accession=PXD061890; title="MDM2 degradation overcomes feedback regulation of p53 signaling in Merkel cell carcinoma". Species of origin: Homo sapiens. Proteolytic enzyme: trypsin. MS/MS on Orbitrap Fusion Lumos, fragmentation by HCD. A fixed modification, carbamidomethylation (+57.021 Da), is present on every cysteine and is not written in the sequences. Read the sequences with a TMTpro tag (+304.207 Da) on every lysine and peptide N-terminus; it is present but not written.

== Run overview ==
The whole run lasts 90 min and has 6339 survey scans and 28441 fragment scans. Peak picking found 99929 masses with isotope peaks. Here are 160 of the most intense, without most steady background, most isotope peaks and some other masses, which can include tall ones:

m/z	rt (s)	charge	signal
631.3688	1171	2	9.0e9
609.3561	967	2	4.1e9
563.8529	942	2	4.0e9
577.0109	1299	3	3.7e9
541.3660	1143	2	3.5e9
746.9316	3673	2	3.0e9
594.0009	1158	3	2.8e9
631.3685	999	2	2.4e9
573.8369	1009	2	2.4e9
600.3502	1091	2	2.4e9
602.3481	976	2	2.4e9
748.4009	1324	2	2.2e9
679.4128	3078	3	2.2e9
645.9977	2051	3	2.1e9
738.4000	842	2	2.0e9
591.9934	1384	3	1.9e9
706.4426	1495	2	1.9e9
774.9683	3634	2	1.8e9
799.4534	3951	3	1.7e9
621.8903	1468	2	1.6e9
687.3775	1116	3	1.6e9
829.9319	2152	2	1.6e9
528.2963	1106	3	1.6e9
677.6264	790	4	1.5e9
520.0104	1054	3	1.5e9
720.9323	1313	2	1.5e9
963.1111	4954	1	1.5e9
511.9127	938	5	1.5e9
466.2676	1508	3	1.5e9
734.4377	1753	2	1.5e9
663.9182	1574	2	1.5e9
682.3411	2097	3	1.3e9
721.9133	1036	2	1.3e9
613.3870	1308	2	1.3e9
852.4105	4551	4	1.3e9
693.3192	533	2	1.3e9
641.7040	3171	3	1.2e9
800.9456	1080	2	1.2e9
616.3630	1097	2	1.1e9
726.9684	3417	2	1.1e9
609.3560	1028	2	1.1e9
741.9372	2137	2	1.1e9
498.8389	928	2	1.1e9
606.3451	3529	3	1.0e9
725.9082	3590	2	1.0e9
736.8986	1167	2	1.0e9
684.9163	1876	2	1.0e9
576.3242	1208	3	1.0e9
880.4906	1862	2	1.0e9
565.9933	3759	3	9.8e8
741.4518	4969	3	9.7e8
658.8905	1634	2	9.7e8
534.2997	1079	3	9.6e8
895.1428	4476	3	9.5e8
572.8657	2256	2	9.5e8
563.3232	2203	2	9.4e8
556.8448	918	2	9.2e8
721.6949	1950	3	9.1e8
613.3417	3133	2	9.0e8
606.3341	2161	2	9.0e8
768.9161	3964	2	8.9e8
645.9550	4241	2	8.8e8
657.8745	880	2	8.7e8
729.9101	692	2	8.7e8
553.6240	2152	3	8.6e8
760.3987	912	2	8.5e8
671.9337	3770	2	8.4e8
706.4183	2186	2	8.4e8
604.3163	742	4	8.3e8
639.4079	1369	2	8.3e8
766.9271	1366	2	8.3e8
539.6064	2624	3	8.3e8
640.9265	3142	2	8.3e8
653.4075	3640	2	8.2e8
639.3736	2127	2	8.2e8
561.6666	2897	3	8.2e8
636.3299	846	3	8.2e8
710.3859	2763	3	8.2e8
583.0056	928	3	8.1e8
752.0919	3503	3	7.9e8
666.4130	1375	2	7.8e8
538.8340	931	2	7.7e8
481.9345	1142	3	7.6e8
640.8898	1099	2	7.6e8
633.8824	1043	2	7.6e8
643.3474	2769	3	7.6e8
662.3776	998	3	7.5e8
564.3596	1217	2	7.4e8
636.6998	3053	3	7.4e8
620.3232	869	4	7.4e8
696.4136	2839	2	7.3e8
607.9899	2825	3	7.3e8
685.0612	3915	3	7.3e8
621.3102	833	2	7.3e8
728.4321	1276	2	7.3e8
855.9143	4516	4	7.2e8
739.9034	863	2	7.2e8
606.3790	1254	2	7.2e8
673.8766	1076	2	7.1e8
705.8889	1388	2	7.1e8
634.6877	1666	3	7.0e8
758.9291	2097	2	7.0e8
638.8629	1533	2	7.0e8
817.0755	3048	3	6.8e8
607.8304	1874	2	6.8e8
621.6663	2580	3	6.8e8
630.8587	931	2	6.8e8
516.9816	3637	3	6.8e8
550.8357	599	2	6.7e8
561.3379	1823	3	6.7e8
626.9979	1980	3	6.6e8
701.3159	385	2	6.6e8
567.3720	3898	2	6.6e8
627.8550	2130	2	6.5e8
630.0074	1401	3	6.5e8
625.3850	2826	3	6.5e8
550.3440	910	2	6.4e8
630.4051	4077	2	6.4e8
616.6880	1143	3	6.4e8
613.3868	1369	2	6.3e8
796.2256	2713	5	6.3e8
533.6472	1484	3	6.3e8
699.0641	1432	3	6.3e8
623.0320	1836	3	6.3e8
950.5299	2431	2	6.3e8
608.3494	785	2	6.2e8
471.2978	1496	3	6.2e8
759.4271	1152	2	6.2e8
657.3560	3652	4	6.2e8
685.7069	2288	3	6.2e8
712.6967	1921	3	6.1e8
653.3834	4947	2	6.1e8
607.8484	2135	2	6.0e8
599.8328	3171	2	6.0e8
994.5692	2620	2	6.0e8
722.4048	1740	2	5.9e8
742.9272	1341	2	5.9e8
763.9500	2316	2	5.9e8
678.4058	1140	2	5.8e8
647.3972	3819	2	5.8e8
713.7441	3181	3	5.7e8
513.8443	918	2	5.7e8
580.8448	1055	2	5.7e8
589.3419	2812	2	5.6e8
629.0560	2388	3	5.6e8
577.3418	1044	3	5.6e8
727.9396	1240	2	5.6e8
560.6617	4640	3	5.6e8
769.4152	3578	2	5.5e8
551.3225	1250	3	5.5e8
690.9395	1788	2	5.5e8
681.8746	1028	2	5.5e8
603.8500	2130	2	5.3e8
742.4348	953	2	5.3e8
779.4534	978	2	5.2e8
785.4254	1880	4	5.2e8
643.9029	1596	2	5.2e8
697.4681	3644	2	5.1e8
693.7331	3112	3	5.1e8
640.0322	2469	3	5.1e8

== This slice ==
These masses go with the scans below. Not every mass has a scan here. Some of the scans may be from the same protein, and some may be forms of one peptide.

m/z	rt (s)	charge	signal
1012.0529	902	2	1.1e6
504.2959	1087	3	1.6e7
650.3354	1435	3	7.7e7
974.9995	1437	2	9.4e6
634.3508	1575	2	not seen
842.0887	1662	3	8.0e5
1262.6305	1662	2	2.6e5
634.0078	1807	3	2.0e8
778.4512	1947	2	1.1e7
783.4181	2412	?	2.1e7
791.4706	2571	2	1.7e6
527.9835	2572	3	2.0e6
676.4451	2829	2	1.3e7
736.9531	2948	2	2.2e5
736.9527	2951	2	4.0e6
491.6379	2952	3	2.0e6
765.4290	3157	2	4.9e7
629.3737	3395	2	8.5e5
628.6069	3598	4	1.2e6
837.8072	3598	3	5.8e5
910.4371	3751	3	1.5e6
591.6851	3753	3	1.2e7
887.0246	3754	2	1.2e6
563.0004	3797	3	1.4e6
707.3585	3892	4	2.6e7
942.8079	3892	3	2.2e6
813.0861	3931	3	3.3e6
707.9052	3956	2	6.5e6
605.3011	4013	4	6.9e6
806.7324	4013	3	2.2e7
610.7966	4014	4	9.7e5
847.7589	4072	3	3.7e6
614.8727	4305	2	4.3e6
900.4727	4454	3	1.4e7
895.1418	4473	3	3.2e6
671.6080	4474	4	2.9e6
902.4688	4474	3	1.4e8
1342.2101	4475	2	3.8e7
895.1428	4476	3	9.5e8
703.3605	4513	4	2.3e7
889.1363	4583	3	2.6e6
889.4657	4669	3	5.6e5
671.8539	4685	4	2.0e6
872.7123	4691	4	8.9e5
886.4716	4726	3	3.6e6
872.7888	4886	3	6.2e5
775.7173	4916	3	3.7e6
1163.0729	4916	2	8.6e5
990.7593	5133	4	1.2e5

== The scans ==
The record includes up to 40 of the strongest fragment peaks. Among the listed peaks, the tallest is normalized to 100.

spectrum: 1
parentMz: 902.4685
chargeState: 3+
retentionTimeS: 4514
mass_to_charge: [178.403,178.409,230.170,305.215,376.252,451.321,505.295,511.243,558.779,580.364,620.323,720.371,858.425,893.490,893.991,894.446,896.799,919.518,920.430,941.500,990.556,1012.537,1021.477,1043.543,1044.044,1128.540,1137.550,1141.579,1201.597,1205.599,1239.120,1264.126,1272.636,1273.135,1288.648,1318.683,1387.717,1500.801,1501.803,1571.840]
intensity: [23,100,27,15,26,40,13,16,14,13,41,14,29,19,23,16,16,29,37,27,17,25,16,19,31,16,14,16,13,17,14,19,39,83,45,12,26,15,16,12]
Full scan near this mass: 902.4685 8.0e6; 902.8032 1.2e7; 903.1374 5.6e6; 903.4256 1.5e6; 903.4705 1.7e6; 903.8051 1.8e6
Call: AEDNADTLALVFEAPNQEK with a sodium ion in place of a proton (+21.982 Da); the site is not settled [strong, 90%]
Source protein: Proliferating cell nuclear antigen (PCNA, P12004)
Annotated peaks:
305.215	tag ion
376.252	b1+
451.321	y1+
505.295	b2+
580.364	y2+
620.323	b3+
893.490	y13++
893.991	y13++ iso1
896.799	p-NH3+++
919.518	y5+
920.430	b6+
990.556	y6+
1021.477	b7+
1043.543	y16++
1044.044	y16++ iso1
1141.579	y7+
1205.599	b9+
1288.648	y8+
1318.683	b10+
1387.717	y9+
1500.801	y10+
1501.803	y10+ iso1
1571.840	y11+

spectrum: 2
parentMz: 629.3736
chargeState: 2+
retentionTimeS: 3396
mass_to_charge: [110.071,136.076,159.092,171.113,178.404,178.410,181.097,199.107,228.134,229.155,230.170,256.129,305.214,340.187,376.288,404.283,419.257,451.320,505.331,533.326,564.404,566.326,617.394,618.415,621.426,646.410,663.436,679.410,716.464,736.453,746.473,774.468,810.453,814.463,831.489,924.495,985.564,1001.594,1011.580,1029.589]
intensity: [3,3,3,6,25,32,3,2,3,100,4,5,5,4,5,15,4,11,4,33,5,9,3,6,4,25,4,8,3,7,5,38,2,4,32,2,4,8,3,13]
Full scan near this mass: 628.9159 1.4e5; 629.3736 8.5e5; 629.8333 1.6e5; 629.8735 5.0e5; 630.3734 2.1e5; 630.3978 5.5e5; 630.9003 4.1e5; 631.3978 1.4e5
Call: VELQGPTPL [very strong, 99%]
Source protein: PAS domain-containing serine/threonine-protein kinase (PASK, Q96RG2)
Annotated peaks:
171.113	PT-CO internal
181.097	PT-H2O internal
199.107	PT internal
229.155	y2+
256.129	GPT internal
305.214	tag ion
376.288	a1+
404.283	b1+
505.331	a2+
533.326	b2+
618.415	a3+
646.410	b3+
746.473	a4+
774.468	b4+
814.463	b5-NH3+
831.489	b5+
1001.594	a7+
1011.580	b7-H2O+
1029.589	b7+

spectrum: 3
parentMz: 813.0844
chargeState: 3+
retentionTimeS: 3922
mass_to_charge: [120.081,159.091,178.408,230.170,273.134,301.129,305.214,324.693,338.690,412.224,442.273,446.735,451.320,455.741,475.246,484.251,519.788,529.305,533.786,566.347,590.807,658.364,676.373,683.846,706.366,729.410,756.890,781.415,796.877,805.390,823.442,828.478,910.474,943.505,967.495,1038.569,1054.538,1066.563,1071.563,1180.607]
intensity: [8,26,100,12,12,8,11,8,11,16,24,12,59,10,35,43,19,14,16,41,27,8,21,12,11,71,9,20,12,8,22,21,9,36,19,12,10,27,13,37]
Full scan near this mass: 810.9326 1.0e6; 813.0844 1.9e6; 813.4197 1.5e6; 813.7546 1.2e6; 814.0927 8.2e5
Call: HSFFSGVNWQDVYDK [very strong, 99%]
Source protein: RAC-gamma serine/threonine-protein kinase (AKT3, Q9Y243)
Annotated peaks:
120.081	imm(F)
159.091	imm(W)
273.134	NW-CO internal
301.129	NW internal
305.214	tag ion
338.690	b3++
412.224	b4++
442.273	b1+
446.735	b5-H2O++
451.320	y1+
455.741	b5++
475.246	b6-H2O++
484.251	b6++
529.305	b2+
533.786	b7++
566.347	y2+
590.807	b8++
658.364	b3-H2O+
676.373	b3+
683.846	b9++
729.410	y3+
796.877	b11-NH3++
805.390	b11++
823.442	b4+
828.478	y4+
910.474	b5+
943.505	y5+
967.495	b6+
1038.569	a7+
1054.538	y6-NH3+
1066.563	b7+
1071.563	y6+
1180.607	b8+

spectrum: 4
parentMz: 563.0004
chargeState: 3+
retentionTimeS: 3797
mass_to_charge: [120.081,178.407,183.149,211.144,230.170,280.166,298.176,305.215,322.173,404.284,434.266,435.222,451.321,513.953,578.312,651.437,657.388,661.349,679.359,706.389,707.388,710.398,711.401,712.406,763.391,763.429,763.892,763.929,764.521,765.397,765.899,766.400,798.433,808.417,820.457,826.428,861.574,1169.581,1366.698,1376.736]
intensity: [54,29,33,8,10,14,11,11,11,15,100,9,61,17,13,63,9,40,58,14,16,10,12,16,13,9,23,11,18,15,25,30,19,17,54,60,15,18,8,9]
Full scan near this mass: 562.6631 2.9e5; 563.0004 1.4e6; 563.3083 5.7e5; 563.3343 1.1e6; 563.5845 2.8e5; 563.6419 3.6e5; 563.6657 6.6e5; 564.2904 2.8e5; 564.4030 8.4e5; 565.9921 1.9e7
Call: DGTTFPLSLK [very strong, 99%]
Source protein: PAS domain-containing serine/threonine-protein kinase (PASK, Q96RG2)
Annotated peaks:
120.081	imm(F)
183.149	PL-CO internal
211.144	PL internal
280.166	PLS-H2O internal
298.176	PLS internal
305.215	tag ion
451.321	y1+
578.312	b3+
651.437	y3+
661.349	b4-H2O+
679.359	b4+
764.521	y4+
798.433	a5+
808.417	b5-H2O+
826.428	b5+
861.574	y5+

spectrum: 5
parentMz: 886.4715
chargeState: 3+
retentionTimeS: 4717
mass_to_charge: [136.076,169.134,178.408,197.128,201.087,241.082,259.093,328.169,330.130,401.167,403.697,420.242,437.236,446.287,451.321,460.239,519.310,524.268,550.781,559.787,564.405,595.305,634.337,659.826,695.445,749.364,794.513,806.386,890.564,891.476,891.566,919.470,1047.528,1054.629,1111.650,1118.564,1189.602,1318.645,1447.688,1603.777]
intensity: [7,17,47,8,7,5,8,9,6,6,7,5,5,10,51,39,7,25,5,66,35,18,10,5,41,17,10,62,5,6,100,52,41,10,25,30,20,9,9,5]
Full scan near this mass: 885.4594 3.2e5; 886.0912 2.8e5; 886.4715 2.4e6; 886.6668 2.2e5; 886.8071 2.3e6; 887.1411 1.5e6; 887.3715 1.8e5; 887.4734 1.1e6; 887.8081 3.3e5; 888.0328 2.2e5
Call: DVDDGLQAAEEVGYPVMIK [very strong, 99%]
Source protein: Acetyl-CoA carboxylase 1 (ACACA, Q13085)
Annotated peaks:
136.076	imm(Y)
169.134	PV-CO internal
197.128	PV internal
201.087	AE internal
241.082	EE-H2O internal
259.093	EE internal
328.169	PVM internal
330.130	VDD internal
401.167	DDGL internal
420.242	b1+
446.287	y5++
451.321	y1+
519.310	b2+
564.405	y2+
634.337	b3+
695.445	y3+
749.364	b4+
794.513	y4+
806.386	b5+
891.476	a6+
891.566	y5+
919.470	b6+
1047.528	b7+
1054.629	y6+
1111.650	y7+
1118.564	b8+
1189.602	b9+
1318.645	b10+
1447.688	b11+
1603.777	b13+

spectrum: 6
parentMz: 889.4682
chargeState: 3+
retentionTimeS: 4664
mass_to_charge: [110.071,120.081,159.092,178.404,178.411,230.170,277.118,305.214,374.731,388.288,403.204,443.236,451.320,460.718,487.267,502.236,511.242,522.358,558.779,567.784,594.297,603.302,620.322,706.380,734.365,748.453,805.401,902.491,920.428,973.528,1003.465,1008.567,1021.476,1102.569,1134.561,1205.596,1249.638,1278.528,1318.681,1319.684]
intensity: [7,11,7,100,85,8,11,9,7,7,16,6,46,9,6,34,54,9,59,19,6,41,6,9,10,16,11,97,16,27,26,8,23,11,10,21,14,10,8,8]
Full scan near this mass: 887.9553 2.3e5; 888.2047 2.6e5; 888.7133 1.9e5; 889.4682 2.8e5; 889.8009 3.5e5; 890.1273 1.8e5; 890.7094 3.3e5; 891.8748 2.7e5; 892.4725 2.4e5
Compared with scan 1, this peptide measures about 39.00 Da lighter. The peaks in common include that scan's b3+, b6+, b7+, b9+, b10+ and y1+. Shifted by that mass: that scan's y7+ to 1102.569, y8+ to 1249.638.
Call: AEDNADTLALVFEAPN(-17.03)QEK [weak, 60%]; or AEDNADTLALVFEAPNQ(-17.03)EK [very weak, 10%]
Too few site-determining ions to place the modification firmly.
Source protein: Proliferating cell nuclear antigen (PCNA, P12004), if the peptide is right
Annotated peaks (best match):
120.081	imm(F)
305.214	tag ion
443.236	y5-NH3++
451.320	y1+
487.267	y6++
620.322	b3+
734.365	b4+
805.401	b5+
902.491	y5+
920.428	b6+
973.528	y6+
1003.465	b7-H2O+
1021.476	b7+
1102.569	y7+
1134.561	b8+
1205.596	b9+
1249.638	y8+
1318.681	b10+
1319.684	b10+ iso1

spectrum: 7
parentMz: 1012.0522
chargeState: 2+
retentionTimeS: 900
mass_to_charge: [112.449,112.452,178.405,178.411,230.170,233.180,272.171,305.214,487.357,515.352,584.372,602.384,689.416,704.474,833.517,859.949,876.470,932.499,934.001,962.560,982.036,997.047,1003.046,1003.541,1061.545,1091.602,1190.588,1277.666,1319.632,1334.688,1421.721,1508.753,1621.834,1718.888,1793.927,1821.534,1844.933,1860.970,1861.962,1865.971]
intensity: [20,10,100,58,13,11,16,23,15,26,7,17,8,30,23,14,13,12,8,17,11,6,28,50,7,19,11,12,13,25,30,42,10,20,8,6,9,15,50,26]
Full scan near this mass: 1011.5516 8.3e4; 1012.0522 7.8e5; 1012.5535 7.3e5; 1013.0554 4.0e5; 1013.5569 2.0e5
Call: unidentified

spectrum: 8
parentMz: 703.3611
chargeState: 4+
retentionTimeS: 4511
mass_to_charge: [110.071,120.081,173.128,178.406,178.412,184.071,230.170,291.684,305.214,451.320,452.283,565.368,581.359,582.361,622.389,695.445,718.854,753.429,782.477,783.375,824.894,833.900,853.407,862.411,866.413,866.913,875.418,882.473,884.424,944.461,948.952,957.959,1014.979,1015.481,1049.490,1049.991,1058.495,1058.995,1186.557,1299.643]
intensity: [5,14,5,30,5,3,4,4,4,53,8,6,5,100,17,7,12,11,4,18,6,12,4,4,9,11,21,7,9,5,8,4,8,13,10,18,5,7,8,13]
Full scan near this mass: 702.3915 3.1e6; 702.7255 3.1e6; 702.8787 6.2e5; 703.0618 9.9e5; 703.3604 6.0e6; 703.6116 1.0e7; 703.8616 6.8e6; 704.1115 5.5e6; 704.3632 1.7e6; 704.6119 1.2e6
Call: FLGMESCGIHETTFNSIMK [very strong, 99%]
Source protein: Actin, cytoplasmic 2 (ACTG1, P63261) (or a close relative)
Annotated peaks:
110.071	imm(H)
120.081	imm(F)
291.684	y2++
305.214	tag ion
451.320	y1+
452.283	b1+
565.368	b2+
582.361	y2+
622.389	b3+
695.445	y3+
718.854	b10++
753.429	b4+
782.477	y4+
783.375	b11++
824.894	b12-H2O++
833.900	b12++
875.418	b13-H2O++
882.473	b5+
884.424	b13++
948.952	b14-H2O++
957.959	b14++
1014.979	b15++
1015.481	b15++ iso1
1049.490	b16-H2O++
1049.991	b16-NH3++
1058.495	b16++
1058.995	b16++ iso1
1186.557	b8+
1299.643	b9+

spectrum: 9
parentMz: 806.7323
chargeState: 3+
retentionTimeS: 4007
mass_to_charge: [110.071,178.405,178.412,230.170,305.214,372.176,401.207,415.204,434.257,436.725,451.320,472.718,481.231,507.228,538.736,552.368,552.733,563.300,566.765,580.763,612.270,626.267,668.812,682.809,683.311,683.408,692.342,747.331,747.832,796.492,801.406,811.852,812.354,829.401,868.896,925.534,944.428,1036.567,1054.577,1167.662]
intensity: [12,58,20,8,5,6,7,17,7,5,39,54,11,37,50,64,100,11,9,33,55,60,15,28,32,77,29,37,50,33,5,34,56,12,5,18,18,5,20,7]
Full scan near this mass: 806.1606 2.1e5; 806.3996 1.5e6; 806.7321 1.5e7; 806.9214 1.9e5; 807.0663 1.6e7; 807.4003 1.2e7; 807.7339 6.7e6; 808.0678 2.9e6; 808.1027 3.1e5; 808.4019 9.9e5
Call: EEEHDCFLEEIMTK [very strong, 99%]
Source protein: Inosine-5'-monophosphate dehydrogenase 2 (IMPDH2, P12268)
Annotated peaks:
110.071	imm(H)
305.214	tag ion
372.176	LEE internal
415.204	b4++
434.257	b1+
451.320	y1+
472.718	b5++
552.368	y2+
552.733	b6++
563.300	b2+
626.267	b7++
682.809	b8++
683.311	b8++ iso1
683.408	y3+
692.342	b3+
747.331	b9++
747.832	b9++ iso1
796.492	y4+
801.406	a4+
811.852	b10++
812.354	b10++ iso1
829.401	b4+
925.534	y5+
944.428	b5+
1036.567	y6-H2O+
1054.577	y6+
1167.662	y7+

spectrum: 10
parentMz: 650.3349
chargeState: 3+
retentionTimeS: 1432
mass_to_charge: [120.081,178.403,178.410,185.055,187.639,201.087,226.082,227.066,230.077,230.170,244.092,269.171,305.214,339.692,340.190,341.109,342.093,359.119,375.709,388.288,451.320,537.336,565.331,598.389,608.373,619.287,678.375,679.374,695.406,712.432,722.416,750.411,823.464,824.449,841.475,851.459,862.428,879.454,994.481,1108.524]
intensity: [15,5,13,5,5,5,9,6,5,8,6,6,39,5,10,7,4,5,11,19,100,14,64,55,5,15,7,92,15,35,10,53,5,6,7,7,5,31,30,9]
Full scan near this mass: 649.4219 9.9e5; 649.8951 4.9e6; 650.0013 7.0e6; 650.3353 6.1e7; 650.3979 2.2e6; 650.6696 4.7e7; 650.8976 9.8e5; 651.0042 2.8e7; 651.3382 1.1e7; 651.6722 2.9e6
Call: PYNAEDNENFK [very strong, 99%]
Source protein: CXXC motif containing zinc binding protein (CZIB, Q9NWV4)
Annotated peaks:
120.081	imm(F)
201.087	AE internal
226.082	NE-H2O internal
230.077	DN internal
244.092	NE internal
305.214	tag ion
341.109	EDN-H2O internal
359.119	EDN internal
451.320	y1+
537.336	a2+
565.331	b2+
598.389	y2+
679.374	b3+
695.406	y3-NH3+
712.432	y3+
722.416	a4+
750.411	b4+
823.464	y4-H2O+
824.449	y4-NH3+
841.475	y4+
851.459	a5+
862.428	b5-NH3+
879.454	b5+
994.481	b6+
1108.524	b7+

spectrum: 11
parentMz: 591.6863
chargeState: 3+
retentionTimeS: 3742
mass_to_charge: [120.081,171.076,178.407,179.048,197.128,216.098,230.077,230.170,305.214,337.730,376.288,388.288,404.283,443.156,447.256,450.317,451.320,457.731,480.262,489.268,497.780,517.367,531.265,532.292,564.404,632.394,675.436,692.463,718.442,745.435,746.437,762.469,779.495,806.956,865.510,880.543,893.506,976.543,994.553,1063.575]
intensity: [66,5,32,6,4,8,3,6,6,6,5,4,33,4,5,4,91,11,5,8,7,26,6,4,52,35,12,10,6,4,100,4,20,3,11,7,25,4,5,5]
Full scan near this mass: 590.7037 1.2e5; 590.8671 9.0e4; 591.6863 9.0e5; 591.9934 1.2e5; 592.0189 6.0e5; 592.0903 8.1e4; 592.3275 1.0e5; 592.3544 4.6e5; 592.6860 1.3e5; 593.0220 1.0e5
Call: VIDNFTSQLK [very strong, 99%]
Source protein: CAP-Gly domain-containing linker protein 1 (CLIP1, P30622)
Annotated peaks:
120.081	imm(F)
216.098	SQ internal
230.077	DN internal
305.214	tag ion
376.288	a1+
404.283	b1+
451.320	y1+
517.367	b2+
564.404	y2+
632.394	b3+
675.436	y3-NH3+
692.463	y3+
718.442	a4+
746.437	b4+
762.469	y4-NH3+
779.495	y4+
865.510	a5+
880.543	y5+
893.506	b5+
976.543	b6-H2O+
994.553	b6+
1063.575	b7-H2O+

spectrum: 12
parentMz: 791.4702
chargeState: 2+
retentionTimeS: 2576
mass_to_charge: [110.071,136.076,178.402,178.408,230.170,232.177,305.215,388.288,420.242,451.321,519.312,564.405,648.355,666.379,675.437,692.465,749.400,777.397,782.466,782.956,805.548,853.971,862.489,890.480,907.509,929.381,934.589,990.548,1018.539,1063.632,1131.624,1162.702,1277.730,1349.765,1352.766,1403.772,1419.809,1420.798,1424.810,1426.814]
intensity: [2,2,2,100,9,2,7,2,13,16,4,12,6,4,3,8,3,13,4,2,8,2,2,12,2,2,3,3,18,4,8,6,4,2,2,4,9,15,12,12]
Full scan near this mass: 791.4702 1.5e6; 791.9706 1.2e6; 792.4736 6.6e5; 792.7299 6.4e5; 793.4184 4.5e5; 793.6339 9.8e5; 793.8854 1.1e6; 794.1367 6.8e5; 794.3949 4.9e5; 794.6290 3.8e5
Call: DVEELQLK [very strong, 99%]
Source protein: CAP-Gly domain-containing linker protein 1 (CLIP1, P30622)
Annotated peaks:
305.215	tag ion
420.242	b1+
451.321	y1+
519.312	b2+
564.405	y2+
648.355	b3+
675.437	y3-NH3+
692.465	y3+
749.400	a4+
777.397	b4+
782.466	p-H2O++
782.956	p-NH3++
805.548	y4+
862.489	a5+
890.480	b5+
934.589	y5+
990.548	a6+
1018.539	b6+
1063.632	y6+
1131.624	b7+
1162.702	y7+

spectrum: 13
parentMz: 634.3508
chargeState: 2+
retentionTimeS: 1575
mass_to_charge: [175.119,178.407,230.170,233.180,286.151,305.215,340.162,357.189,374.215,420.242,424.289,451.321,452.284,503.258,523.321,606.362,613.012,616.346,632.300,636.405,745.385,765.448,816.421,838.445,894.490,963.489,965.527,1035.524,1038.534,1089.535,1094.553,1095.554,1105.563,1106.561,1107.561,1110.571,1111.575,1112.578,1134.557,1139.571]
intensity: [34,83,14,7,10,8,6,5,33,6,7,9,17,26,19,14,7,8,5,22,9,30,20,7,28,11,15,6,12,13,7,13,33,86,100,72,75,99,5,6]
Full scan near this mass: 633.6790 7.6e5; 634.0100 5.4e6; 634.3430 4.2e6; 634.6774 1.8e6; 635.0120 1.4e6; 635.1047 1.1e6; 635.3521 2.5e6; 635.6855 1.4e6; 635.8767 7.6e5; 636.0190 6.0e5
Call: FALEEAQR [very strong, 99%]
Source protein: Oxysterol-binding protein-related protein 5 (OSBPL5, Q9H0X9)
Annotated peaks:
175.119	y1+
286.151	y2-NH3+
305.215	tag ion
357.189	y3-NH3+
374.215	y3+
424.289	a1+
452.284	b1+
503.258	y4+
523.321	b2+
632.300	y5+
636.405	b3+
745.385	y6+
765.448	b4+
816.421	y7+
894.490	b5+
965.527	b6+

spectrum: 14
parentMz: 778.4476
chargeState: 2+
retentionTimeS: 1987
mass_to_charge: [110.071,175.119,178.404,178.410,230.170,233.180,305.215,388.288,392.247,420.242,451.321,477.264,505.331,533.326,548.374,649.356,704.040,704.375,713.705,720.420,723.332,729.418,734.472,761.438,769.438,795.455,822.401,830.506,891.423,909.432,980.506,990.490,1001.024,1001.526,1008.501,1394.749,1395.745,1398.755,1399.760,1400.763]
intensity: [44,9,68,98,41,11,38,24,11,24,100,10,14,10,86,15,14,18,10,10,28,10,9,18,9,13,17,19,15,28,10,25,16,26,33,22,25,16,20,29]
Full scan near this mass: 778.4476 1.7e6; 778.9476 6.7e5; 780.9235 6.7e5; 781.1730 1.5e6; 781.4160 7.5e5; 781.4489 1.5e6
Call: DLLDTENK [very strong, 98%]
Source protein: Breast cancer type 2 susceptibility protein (BRCA2, P51587)
Annotated peaks:
305.215	tag ion
392.247	a1+
420.242	b1+
451.321	y1+
505.331	a2+
533.326	b2+
761.438	b4+
769.438	p-H2O++
795.455	y4+

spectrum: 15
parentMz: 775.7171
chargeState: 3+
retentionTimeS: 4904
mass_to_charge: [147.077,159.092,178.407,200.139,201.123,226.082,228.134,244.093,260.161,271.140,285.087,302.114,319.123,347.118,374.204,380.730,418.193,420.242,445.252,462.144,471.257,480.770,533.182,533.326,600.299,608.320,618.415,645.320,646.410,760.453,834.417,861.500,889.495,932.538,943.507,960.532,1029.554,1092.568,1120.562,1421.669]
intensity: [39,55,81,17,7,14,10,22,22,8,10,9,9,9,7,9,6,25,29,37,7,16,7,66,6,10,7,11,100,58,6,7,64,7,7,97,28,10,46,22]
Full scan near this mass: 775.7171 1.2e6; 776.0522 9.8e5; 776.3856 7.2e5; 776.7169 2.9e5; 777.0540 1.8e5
Call: DLINEACWDISSSGVNLQ [very strong, 99%]
Source protein: Proliferating cell nuclear antigen (PCNA, P12004)
Annotated peaks:
147.077	y1+
159.092	imm(W)
200.139	IN-CO internal
201.123	IS internal
226.082	NE-H2O internal
228.134	IN internal
244.093	NE internal
260.161	y2+
271.140	GVN internal
302.114	WD internal
319.123	SSSG internal
347.118	CW internal
374.204	y3+
420.242	b1+
462.144	CWD internal
533.182	ACWD internal
533.326	b2+
600.299	y6-NH3+
618.415	a3+
646.410	b3+
760.453	b4+
861.500	a5+
889.495	b5+
932.538	a6+
943.507	b6-NH3+
960.532	b6+
1092.568	a7+
1120.562	b7+
1421.669	b9+

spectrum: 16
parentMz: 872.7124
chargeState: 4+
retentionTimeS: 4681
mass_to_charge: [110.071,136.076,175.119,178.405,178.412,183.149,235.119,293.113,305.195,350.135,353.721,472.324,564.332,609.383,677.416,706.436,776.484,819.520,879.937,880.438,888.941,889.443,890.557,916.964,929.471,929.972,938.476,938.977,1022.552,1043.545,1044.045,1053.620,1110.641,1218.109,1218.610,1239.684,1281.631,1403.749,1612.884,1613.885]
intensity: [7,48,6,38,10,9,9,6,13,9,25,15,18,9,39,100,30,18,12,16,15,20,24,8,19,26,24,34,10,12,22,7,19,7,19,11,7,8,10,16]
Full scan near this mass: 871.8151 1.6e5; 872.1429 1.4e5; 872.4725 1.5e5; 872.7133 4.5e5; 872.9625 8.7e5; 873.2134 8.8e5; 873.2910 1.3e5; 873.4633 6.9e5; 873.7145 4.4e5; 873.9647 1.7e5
Call: TTGIVMDSGDGVTHTVPIYEGYALPHAILR [very strong, 99%]
Source protein: Actin, cytoplasmic 2 (ACTG1, P63261) (or a close relative)
Annotated peaks:
110.071	imm(H)
136.076	imm(Y)
175.119	y1+
235.119	PH internal
293.113	YE internal
305.195	y5++
350.135	YEG internal
353.721	y6++
472.324	y4+
564.332	b3+
609.383	y5+
677.416	b4+
706.436	y6+
776.484	b5+
819.520	y7+
879.937	b15-H2O++
880.438	b15-H2O++ iso1
888.941	b15++
889.443	b15++ iso1
890.557	y8+
929.471	b16-H2O++
929.972	b16-H2O++ iso1
938.476	b16++
938.977	b16++ iso1
1022.552	b7+
1043.545	b18++
1044.045	b18++ iso1
1053.620	y9+
1110.641	y10+
1218.109	b21++
1218.610	b21++ iso1
1239.684	y11+
1281.631	b10+
1612.884	y14+
1613.885	y14+ iso1

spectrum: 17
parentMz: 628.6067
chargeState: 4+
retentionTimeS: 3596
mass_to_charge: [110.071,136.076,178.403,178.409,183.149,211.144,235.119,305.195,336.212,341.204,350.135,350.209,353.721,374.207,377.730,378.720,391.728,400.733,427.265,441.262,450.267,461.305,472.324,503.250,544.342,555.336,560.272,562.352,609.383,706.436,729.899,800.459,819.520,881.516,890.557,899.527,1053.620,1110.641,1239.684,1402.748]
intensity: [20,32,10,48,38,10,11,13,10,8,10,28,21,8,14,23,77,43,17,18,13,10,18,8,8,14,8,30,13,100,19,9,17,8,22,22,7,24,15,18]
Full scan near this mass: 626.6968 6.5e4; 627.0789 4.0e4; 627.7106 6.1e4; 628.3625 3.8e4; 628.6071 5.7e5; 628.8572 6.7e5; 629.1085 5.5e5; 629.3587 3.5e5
Against scan 16, this peptide measures about 976.42 Da lighter. Recurring here: scan 16's y5++, y6+, y6++, y7+, y8+, y9+, y10+ and y11+. Moved by the same mass, divided by the ion's charge: that scan's b15++ to 400.733 (b5++ here), b16++ to 450.267 (b6++ here), b18++ to 555.336 (b8++ here), b21++ to 729.899 (b11++ here).
Call: GVTHTVPIYEGYALPHAILR [very strong, 99%]
Source protein: Actin, cytoplasmic 2 (ACTG1, P63261) (or a close relative)
Annotated peaks:
110.071	imm(H)
136.076	imm(Y)
183.149	PI-CO internal
211.144	PI internal
235.119	PH internal
305.195	y5++
341.204	b4-H2O++
350.135	YEG internal
350.209	b4++
353.721	y6++
374.207	PIY internal
391.728	b5-H2O++
400.733	b5++
441.262	b6-H2O++
450.267	b6++
461.305	b2+
472.324	y4+
503.250	PIYE internal
544.342	b3-H2O+
555.336	b8++
560.272	PIYEG internal
562.352	b3+
609.383	y5+
706.436	y6+
729.899	b11++
800.459	b5+
819.520	y7+
881.516	b6-H2O+
890.557	y8+
899.527	b6+
1053.620	y9+
1110.641	y10+
1239.684	y11+
1402.748	y12+

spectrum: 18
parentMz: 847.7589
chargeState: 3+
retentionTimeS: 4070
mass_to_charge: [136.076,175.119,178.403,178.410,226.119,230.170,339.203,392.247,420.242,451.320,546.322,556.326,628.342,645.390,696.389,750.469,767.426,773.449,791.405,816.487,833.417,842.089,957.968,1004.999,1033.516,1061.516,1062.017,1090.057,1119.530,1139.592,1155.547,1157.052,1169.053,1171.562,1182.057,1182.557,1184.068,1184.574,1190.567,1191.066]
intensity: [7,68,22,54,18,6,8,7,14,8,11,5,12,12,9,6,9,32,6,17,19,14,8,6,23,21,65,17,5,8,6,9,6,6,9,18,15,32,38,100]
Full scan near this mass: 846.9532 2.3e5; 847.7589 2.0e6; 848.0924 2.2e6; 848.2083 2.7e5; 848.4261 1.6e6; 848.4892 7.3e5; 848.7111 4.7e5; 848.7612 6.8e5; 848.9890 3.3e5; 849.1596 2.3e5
Call: unknown

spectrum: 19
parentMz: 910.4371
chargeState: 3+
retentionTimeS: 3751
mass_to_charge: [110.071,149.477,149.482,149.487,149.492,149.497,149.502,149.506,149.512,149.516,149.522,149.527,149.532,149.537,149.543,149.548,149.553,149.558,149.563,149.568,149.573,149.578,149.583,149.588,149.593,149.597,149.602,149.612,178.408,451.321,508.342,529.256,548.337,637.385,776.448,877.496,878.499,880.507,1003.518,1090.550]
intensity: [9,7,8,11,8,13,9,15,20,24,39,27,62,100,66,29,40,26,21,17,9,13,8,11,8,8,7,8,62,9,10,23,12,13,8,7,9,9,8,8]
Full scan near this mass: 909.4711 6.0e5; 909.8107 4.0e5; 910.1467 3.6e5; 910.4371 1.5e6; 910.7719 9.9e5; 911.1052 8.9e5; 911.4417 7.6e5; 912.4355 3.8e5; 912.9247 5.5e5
Call: GVSPWGDSPIDFEDSAHVPCPR [weak, 60%]
Source protein: Acetyl-CoA carboxylase 1 (ACACA, Q13085), if the peptide is right
Annotated peaks:
110.071	imm(H)
529.256	y4+
548.337	b3+
1003.518	b7+
1090.550	b8+

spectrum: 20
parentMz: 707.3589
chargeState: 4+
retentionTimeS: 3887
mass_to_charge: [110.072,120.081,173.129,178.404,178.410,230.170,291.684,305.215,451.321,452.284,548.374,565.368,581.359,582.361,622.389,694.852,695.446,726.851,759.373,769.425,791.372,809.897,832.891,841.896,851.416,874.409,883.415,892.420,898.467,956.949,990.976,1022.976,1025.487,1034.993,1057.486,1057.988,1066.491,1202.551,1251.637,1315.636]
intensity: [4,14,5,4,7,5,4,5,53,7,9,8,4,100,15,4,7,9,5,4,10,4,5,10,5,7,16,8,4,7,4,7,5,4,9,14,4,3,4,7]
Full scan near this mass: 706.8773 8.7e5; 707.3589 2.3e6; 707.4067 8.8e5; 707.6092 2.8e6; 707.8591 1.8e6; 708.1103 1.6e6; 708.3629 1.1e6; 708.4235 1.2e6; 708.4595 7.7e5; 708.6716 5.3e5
Compared with scan 8, this peptide measures about 15.99 Da heavier. The peaks in common include scan 8's b1+, b2+, b3+, y1+, y2+, y2++ and y3+. Moved by the same mass, divided by the ion's charge: that scan's b4+ to 769.425, b5+ to 898.467, b8+ to 1202.551, b9+ to 1315.636, b10++ to 726.851.
Call: FLGM(+15.99)ESCGIHETTFNSIMK [very strong, 99%]
Source protein: Actin, cytoplasmic 2 (ACTG1, P63261) (or a close relative)
Annotated peaks:
110.072	imm(H)
120.081	imm(F)
291.684	y2++
305.215	tag ion
451.321	y1+
452.284	b1+
565.368	b2+
582.361	y2+
622.389	b3+
695.446	y3+
726.851	b10++
769.425	b4+
791.372	b11++
832.891	b12-H2O++
841.896	b12++
883.415	b13-H2O++
892.420	b13++
898.467	b5+
956.949	b14-H2O++
1022.976	b15++
1057.486	b16-H2O++
1057.988	b16-NH3++
1066.491	b16++
1202.551	b8+
1251.637	b9-CH4SO+
1315.636	b9+

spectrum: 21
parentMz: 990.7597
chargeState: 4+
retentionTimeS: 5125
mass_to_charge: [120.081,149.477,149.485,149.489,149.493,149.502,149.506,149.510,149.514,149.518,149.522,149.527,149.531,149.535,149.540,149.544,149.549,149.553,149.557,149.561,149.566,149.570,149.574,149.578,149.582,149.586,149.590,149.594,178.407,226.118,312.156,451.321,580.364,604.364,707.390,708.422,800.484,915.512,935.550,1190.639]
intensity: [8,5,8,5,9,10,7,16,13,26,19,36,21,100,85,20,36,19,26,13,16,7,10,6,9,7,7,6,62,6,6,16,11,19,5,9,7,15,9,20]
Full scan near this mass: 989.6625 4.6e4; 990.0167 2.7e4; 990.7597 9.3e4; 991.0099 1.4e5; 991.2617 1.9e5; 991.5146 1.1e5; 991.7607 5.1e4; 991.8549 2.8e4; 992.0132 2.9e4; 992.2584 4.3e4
Call: GLEPVDFQPQAGFAAEGVESGTAFSDINLQEK [strong, 90%]
Source protein: CXXC motif containing zinc binding protein (CZIB, Q9NWV4)
Annotated peaks:
120.081	imm(F)
451.321	y1+
580.364	y2+
604.364	b3+
708.422	y3+
800.484	b5+
915.512	b6+
935.550	y5+
1190.639	b8+

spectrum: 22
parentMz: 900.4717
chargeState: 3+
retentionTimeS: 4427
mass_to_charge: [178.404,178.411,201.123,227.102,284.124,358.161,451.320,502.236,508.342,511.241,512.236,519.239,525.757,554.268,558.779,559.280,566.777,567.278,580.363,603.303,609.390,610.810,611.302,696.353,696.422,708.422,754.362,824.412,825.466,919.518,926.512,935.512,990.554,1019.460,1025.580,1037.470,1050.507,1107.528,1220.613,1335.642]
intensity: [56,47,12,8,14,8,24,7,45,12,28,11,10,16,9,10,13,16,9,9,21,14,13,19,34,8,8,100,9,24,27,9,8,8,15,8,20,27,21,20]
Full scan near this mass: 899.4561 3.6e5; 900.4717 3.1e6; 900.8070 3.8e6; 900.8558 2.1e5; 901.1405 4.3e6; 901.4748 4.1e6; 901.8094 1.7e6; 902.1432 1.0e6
Call: not identified

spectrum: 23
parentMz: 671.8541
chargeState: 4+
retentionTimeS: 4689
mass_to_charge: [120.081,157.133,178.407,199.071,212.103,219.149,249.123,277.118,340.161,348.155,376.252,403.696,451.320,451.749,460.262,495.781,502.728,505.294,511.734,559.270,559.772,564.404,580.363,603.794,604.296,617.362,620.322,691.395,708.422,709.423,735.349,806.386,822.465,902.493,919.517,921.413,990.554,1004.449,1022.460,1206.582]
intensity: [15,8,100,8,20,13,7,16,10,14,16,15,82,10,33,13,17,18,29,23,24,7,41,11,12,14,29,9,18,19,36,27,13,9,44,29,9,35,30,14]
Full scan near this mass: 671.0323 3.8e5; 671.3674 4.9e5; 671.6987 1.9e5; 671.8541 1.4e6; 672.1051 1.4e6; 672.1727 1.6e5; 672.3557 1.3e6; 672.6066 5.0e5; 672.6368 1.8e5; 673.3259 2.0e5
Compared with scan 1, this peptide measures about 21.00 Da lighter. Recurring here: scan 1's b1+, b2+, b3+, y1+, y2+, y5+ and y6+.
Call: AEDN(+0.98)ADTLALVFEAPNQEK [very strong, 99%]
Source protein: Proliferating cell nuclear antigen (PCNA, P12004)
Annotated peaks:
120.081	imm(F)
212.103	PN internal
249.123	FE-CO internal
277.118	FE internal
340.161	PNQ internal
348.155	FEA internal
376.252	b1+
451.320	y1+
451.749	y5-NH3++
460.262	y5++
495.781	y6++
505.294	b2+
580.363	y2+
620.322	b3+
691.395	y3-NH3+
708.422	y3+
735.349	b4+
806.386	b5+
822.465	y4+
902.493	y5-NH3+
919.517	y5+
921.413	b6+
990.554	y6+
1004.449	b7-H2O+
1022.460	b7+
1206.582	b9+

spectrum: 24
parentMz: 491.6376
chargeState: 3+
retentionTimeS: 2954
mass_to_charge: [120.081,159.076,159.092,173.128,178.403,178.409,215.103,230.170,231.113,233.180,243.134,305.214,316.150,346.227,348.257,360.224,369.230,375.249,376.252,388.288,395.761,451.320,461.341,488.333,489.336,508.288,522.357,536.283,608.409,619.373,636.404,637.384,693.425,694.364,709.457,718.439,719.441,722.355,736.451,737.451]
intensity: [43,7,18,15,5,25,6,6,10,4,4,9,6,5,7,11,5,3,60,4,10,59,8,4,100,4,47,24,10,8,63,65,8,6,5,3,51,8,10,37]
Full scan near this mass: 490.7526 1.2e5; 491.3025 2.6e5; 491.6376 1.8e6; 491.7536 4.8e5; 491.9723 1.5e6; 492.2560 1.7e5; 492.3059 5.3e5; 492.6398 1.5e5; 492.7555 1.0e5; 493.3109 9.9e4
Call: AIFTVDAK [very strong, 99%]
Source protein: PAS domain-containing serine/threonine-protein kinase (PASK, Q96RG2)
Annotated peaks:
120.081	imm(F)
215.103	VD internal
305.214	tag ion
316.150	TVD internal
348.257	a1+
376.252	b1+
451.320	y1+
461.341	a2+
489.336	b2+
522.357	y2+
608.409	a3+
619.373	y3-H2O+
636.404	b3+
637.384	y3+
709.457	a4+
718.439	y4-H2O+
719.441	b4-H2O+
736.451	y4+
737.451	b4+

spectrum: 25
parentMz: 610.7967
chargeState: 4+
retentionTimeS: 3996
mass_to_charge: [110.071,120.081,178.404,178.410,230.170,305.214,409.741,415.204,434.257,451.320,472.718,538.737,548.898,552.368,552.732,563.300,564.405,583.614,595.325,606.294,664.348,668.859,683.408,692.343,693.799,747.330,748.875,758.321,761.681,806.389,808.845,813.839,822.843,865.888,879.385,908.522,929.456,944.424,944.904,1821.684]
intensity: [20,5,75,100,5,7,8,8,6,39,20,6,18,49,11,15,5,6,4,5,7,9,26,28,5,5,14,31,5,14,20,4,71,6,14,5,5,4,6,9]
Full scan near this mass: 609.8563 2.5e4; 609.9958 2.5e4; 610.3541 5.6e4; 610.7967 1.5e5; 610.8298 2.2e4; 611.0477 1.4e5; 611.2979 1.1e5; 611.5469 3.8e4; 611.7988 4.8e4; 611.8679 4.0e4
Relative to scan 9, this peptide measures about 21.98 Da heavier. The peaks in common include that scan's b3+, b4++, b5+, b5++, b6++, y1+, y2+ and y3+. Moved by the same mass, divided by the ion's charge: scan 9's b9++ to 758.321, b10++ to 822.843.
Call: EEEHDCFLEEIMTK and a sodium ion in place of a proton (+21.982 Da), position not fixed by the fragments [strong, 90%]
Source protein: Inosine-5'-monophosphate dehydrogenase 2 (IMPDH2, P12268)
Annotated peaks:
110.071	imm(H)
120.081	imm(F)
305.214	tag ion
415.204	b4++
434.257	b1+
451.320	y1+
472.718	b5++
552.368	y2+
552.732	b6++
563.300	b2+
583.614	y11+++
595.325	y7++
606.294	p-H2O++++
664.348	a3+
668.859	y8++
683.408	y3+
692.343	b3+
748.875	y9++
758.321	b9++
806.389	y10++
813.839	b10-H2O++
822.843	b10++
879.385	b11++
944.424	b5+
944.904	b12++

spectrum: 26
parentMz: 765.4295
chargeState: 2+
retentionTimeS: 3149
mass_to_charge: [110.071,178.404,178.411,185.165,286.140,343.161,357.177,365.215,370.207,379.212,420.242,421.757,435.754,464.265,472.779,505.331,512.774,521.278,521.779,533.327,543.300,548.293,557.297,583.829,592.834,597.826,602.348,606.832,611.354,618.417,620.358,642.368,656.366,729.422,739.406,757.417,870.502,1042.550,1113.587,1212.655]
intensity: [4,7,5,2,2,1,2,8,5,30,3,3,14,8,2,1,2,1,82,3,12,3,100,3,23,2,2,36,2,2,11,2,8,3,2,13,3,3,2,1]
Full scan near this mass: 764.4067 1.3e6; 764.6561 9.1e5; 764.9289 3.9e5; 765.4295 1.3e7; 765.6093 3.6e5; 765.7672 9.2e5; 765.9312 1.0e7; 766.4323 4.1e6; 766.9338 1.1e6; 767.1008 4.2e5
Call: DLSHIGDAVVIS [very strong, 99%]
Source protein: Proliferating cell nuclear antigen (PCNA, P12004)
Annotated peaks:
110.071	imm(H)
286.140	IGD internal
343.161	GDAV internal
357.177	IGDA internal
420.242	b1+
464.265	b6++
505.331	a2+
512.774	b7-H2O++
521.779	b7++
533.327	b2+
548.293	b8-H2O++
557.297	b8++
597.826	b9-H2O++
602.348	b3-H2O+
606.832	b9++
620.358	b3+
656.366	b10++
729.422	a4+
739.406	b4-H2O+
757.417	b4+
870.502	b5+
1042.550	b7+
1113.587	b8+
1212.655	b9+

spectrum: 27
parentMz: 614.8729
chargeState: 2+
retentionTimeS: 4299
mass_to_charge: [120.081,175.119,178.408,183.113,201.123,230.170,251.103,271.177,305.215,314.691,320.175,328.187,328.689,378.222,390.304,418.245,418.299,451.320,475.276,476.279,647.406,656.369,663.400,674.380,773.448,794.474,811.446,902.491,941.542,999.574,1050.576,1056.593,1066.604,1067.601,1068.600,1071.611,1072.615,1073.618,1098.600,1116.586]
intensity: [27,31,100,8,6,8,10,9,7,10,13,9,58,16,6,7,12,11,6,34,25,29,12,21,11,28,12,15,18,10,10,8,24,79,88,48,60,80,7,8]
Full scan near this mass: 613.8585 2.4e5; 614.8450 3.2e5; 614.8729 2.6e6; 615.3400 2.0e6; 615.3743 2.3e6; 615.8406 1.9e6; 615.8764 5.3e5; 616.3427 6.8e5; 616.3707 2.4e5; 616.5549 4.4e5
Call: LTQFFLR [strong, 95%]
Source protein: PAS domain-containing serine/threonine-protein kinase (PASK, Q96RG2)
Annotated peaks:
120.081	imm(F)
175.119	y1+
271.177	y2-NH3+
305.215	tag ion
390.304	a1+
418.245	y3-NH3+
418.299	b1+
647.406	b3+
794.474	b4+
811.446	y6+
941.542	b5+

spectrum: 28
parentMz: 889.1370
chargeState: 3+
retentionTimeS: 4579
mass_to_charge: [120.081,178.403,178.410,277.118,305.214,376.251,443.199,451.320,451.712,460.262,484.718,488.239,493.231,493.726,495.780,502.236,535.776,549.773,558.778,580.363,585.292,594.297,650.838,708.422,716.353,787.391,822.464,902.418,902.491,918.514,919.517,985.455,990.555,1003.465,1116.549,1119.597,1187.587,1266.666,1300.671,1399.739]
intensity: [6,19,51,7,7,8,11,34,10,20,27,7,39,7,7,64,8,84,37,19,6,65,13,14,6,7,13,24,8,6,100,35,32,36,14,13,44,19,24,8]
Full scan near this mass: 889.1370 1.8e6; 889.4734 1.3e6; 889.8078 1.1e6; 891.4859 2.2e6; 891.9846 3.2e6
Compared with scan 23, this peptide measures about 19.00 Da lighter. The peaks in common include scan 23's y1+, y2+, y3+, y4+, y5+, y5++, y6+ and y6++. Moved by the same mass: that scan's b4+ to 716.353, b5+ to 787.391, b6+ to 902.418, b7+ to 1003.465, b9+ to 1187.587.
Call: AED(-18.01)NADTLALVFEAPNQEK [weak, 55%]; or AE(-18.01)DNADTLALVFEAPNQEK [very weak, 35%]
Too few site-determining ions to place the modification firmly.
Source protein: Proliferating cell nuclear antigen (PCNA, P12004)
Annotated peaks (best match):
120.081	imm(F)
277.118	FE internal
305.214	tag ion
376.251	b1+
451.320	y1+
460.262	y5++
495.780	y6++
580.363	y2+
708.422	y3+
716.353	b4+
787.391	b5+
822.464	y4+
902.418	b6+
902.491	y5-NH3+
919.517	y5+
985.455	b7-H2O+
990.555	y6+
1003.465	b7+
1116.549	b8+
1119.597	y7+
1187.587	b9+
1266.666	y8+
1300.671	b10+
1399.739	b11+

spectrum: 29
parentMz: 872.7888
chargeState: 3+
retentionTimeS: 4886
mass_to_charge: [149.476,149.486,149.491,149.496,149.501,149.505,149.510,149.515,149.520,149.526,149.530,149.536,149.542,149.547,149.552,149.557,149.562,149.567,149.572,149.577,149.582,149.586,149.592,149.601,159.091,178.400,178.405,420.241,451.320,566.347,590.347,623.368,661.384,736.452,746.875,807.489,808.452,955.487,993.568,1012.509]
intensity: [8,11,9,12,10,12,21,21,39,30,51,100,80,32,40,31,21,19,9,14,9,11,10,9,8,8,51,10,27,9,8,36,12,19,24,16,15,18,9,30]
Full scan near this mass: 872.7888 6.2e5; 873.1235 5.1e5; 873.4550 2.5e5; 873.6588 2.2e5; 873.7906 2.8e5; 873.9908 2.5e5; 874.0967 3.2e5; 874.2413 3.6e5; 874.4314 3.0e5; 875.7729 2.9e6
Call: N(+0.98)GIAFM(+15.99)GPPSQAMWALGDK [very strong, 99%]
Source protein: Acetyl-CoA carboxylase 1 (ACACA, Q13085)
Annotated peaks:
159.091	imm(W)
420.241	b1+
451.320	y1+
566.347	y2+
590.347	b3+
623.368	y3+
661.384	b4+
736.452	y4+
807.489	y5+
808.452	b5+
955.487	b6+
993.568	y6+
1012.509	b7+

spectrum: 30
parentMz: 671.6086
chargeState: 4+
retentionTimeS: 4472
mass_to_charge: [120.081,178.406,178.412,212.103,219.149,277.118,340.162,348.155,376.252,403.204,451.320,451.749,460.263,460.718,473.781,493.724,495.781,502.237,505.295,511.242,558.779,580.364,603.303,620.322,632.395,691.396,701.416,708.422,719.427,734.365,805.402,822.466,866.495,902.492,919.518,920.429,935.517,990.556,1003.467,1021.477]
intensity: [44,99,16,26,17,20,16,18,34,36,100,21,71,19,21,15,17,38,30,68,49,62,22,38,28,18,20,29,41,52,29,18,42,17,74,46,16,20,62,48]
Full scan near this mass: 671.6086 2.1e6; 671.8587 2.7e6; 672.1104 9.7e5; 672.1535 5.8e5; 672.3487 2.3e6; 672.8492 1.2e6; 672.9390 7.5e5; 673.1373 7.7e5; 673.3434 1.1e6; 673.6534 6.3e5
Relative to scan 23, the neutral mass is about 0.98 Da lighter. The peaks in common include that scan's y1+, y2+, y3+, y4+, y5+, y5++, y6+ and y6++. Shifted by that mass: that scan's b4+ to 734.365, b5+ to 805.402, b6+ to 920.429, b7+ to 1021.477.
Call: AEDNADTLALVFEAPNQEK [very strong, 99%]
Source protein: Proliferating cell nuclear antigen (PCNA, P12004)
Annotated peaks:
120.081	imm(F)
212.103	PN internal
277.118	FE internal
340.162	PNQ internal
348.155	FEA internal
376.252	b1+
451.320	y1+
451.749	y5-NH3++
460.263	y5++
495.781	y6++
505.295	b2+
580.364	y2+
620.322	b3+
691.396	y3-NH3+
708.422	y3+
734.365	b4+
805.402	b5+
822.466	y4+
902.492	y5-NH3+
919.518	y5+
920.429	b6+
990.556	y6+
1003.467	b7-H2O+
1021.477	b7+

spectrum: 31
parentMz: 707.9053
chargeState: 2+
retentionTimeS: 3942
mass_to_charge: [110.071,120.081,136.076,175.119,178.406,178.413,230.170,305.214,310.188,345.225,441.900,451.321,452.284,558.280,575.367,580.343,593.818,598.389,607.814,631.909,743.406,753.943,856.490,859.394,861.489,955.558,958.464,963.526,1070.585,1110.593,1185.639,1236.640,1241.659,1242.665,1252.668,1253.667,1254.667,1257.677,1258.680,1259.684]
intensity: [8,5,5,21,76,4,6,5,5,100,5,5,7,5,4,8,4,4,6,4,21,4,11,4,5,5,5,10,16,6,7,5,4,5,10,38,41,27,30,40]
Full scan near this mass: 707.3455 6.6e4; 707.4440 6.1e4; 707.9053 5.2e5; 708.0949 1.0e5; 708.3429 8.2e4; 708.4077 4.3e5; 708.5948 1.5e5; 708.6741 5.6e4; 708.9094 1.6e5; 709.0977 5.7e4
Call: FGAYIVDGLR [very strong, 99%]
Source protein: Acetyl-CoA carboxylase 1 (ACACA, Q13085) (or a close relative)
Annotated peaks:
120.081	imm(F)
136.076	imm(Y)
175.119	y1+
305.214	tag ion
345.225	y3+
452.284	b1+
580.343	b3+
743.406	b4+
856.490	b5+
955.558	b6+
963.526	y9+
1070.585	b7+

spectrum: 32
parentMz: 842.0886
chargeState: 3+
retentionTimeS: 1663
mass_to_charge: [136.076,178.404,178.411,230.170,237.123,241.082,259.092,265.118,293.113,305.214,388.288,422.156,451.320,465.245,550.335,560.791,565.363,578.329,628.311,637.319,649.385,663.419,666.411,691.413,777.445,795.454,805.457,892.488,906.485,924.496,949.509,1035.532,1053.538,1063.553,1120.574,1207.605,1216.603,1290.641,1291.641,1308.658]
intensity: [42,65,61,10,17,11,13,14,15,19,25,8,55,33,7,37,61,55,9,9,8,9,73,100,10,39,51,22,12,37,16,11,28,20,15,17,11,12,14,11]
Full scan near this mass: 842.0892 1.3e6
Call: CLINSGNGSTYEEETNK [very strong, 99%]
Source protein: Coiled-coil domain-containing protein 82 (CCDC82, Q8N4S0)
Annotated peaks:
136.076	imm(Y)
237.123	TY-CO internal
241.082	EE-H2O internal
259.092	EE internal
265.118	TY internal
293.113	YE internal
305.214	tag ion
422.156	YEE internal
451.320	y1+
465.245	b1+
550.335	a2+
565.363	y2+
578.329	b2+
649.385	y3-NH3+
663.419	a3+
666.411	y3+
691.413	b3+
777.445	y4-H2O+
795.454	y4+
805.457	b4+
892.488	b5+
906.485	y5-H2O+
924.496	y5+
949.509	b6+
1035.532	y6-H2O+
1053.538	y6+
1063.553	b7+
1120.574	b8+
1207.605	b9+
1216.603	y7+
1290.641	b10-H2O+
1291.641	b10-H2O+ iso1
1308.658	b10+

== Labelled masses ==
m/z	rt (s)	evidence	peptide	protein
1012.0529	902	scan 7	no label	-
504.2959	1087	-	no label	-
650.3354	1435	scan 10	PYNAEDNENFK	CZIB
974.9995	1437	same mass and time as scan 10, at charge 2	PYNAEDNENFK	CZIB
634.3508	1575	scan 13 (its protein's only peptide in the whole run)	FALEEAQR	OSBPL5 (rests on one peptide)
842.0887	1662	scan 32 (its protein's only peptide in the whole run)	CLINSGNGSTYEEETNK	CCDC82 (rests on one peptide)
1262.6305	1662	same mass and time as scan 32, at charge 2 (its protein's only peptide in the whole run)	CLINSGNGSTYEEETNK	CCDC82 (rests on one peptide)
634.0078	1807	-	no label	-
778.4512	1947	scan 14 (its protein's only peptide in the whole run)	DLLDTENK	BRCA2 (rests on one peptide)
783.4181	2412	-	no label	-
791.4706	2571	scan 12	DVEELQLK	CLIP1
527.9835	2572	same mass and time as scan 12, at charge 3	DVEELQLK	CLIP1
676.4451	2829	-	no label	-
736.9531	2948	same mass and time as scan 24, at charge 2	AIFTVDAK	PASK
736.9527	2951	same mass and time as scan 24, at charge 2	AIFTVDAK	PASK
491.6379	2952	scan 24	AIFTVDAK	PASK
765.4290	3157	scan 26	DLSHIGDAVVIS	PCNA
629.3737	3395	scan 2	VELQGPTPL	PASK
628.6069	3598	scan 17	GVTHTVPIYEGYALPHAILR	ACTG1 (or a close relative)
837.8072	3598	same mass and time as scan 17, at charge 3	GVTHTVPIYEGYALPHAILR	ACTG1 (or a close relative)
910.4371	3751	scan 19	GVSPWGDSPIDFEDSAHVPCPR (uncertain)	ACACA, if the peptide is right
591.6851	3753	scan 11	VIDNFTSQLK	CLIP1
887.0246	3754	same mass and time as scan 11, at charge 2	VIDNFTSQLK	CLIP1
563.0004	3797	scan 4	DGTTFPLSLK	PASK
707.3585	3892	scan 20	FLGM(+15.99)ESCGIHETTFNSIMK	ACTG1 (or a close relative)
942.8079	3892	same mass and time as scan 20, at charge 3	FLGM(+15.99)ESCGIHETTFNSIMK	ACTG1 (or a close relative)
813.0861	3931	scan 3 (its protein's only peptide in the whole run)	HSFFSGVNWQDVYDK	AKT3 (rests on one peptide)
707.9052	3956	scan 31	FGAYIVDGLR	ACACA (or a close relative)
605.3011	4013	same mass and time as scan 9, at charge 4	EEEHDCFLEEIMTK	IMPDH2
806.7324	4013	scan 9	EEEHDCFLEEIMTK	IMPDH2
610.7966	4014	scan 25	EEEHDCFLEEIMTK and a sodium ion in place of a proton (+21.982 Da), position not fixed by the fragments	IMPDH2
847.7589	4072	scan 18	no label	-
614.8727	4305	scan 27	LTQFFLR	PASK
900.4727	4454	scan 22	no label	-
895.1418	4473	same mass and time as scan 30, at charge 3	AEDNADTLALVFEAPNQEK	PCNA
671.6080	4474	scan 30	AEDNADTLALVFEAPNQEK	PCNA
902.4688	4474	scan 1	AEDNADTLALVFEAPNQEK with a sodium ion in place of a proton (+21.982 Da) (unlocalised)	PCNA
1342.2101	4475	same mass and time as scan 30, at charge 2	AEDNADTLALVFEAPNQEK	PCNA
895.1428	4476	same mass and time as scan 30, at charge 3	AEDNADTLALVFEAPNQEK	PCNA
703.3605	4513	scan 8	FLGMESCGIHETTFNSIMK	ACTG1 (or a close relative)
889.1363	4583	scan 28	AED(-18.01)NADTLALVFEAPNQEK (site uncertain)	PCNA
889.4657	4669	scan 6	AEDNADTLALVFEAPN(-17.03)QEK (uncertain)	PCNA, if the peptide is right
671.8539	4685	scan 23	AEDN(+0.98)ADTLALVFEAPNQEK	PCNA
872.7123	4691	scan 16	TTGIVMDSGDGVTHTVPIYEGYALPHAILR	ACTG1 (or a close relative)
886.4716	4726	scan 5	DVDDGLQAAEEVGYPVMIK	ACACA
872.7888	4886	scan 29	N(+0.98)GIAFM(+15.99)GPPSQAMWALGDK	ACACA
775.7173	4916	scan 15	DLINEACWDISSSGVNLQ	PCNA
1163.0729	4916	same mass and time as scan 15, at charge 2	DLINEACWDISSSGVNLQ	PCNA
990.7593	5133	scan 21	GLEPVDFQPQAGFAAEGVESGTAFSDINLQEK	CZIB

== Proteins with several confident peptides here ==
- Scans 1, 15, 23, 26, 28 and 30: 3 peptides of Proliferating cell nuclear antigen (PCNA, P12004). These scans cover residues 21-38, 92-110 and 150-161 of its 261 residues. Scan 6 may belong here too.
- Scans 2, 4, 24 and 27: 4 peptides of PAS domain-containing serine/threonine-protein kinase (PASK, Q96RG2). These scans cover residues 133-140, 167-173, 305-314 and 915-923 of its 1323 residues.
- Scans 5, 29 and 31: 3 peptides of Acetyl-CoA carboxylase 1 (ACACA, Q13085). These scans cover residues 225-243, 293-311 and 2063-2072 of its 2346 residues. 1 of the peptides could also come from a close relative. Scan 19 may belong here too.
- Scans 8, 16, 17 and 20: 3 peptides of Actin, cytoplasmic 2 (ACTG1, P63261). These scans cover residues 148-177 and 266-284 of its 375 residues. Each could also come from a close relative.
- Scans 10 and 21: 2 peptides of CXXC motif containing zinc binding protein (CZIB, Q9NWV4). These scans cover residues 85-95 and 104-135 of its 160 residues.
- Scans 11 and 12: 2 peptides of CAP-Gly domain-containing linker protein 1 (CLIP1, P30622). These scans cover residues 758-767 and 957-964 of its 1438 residues.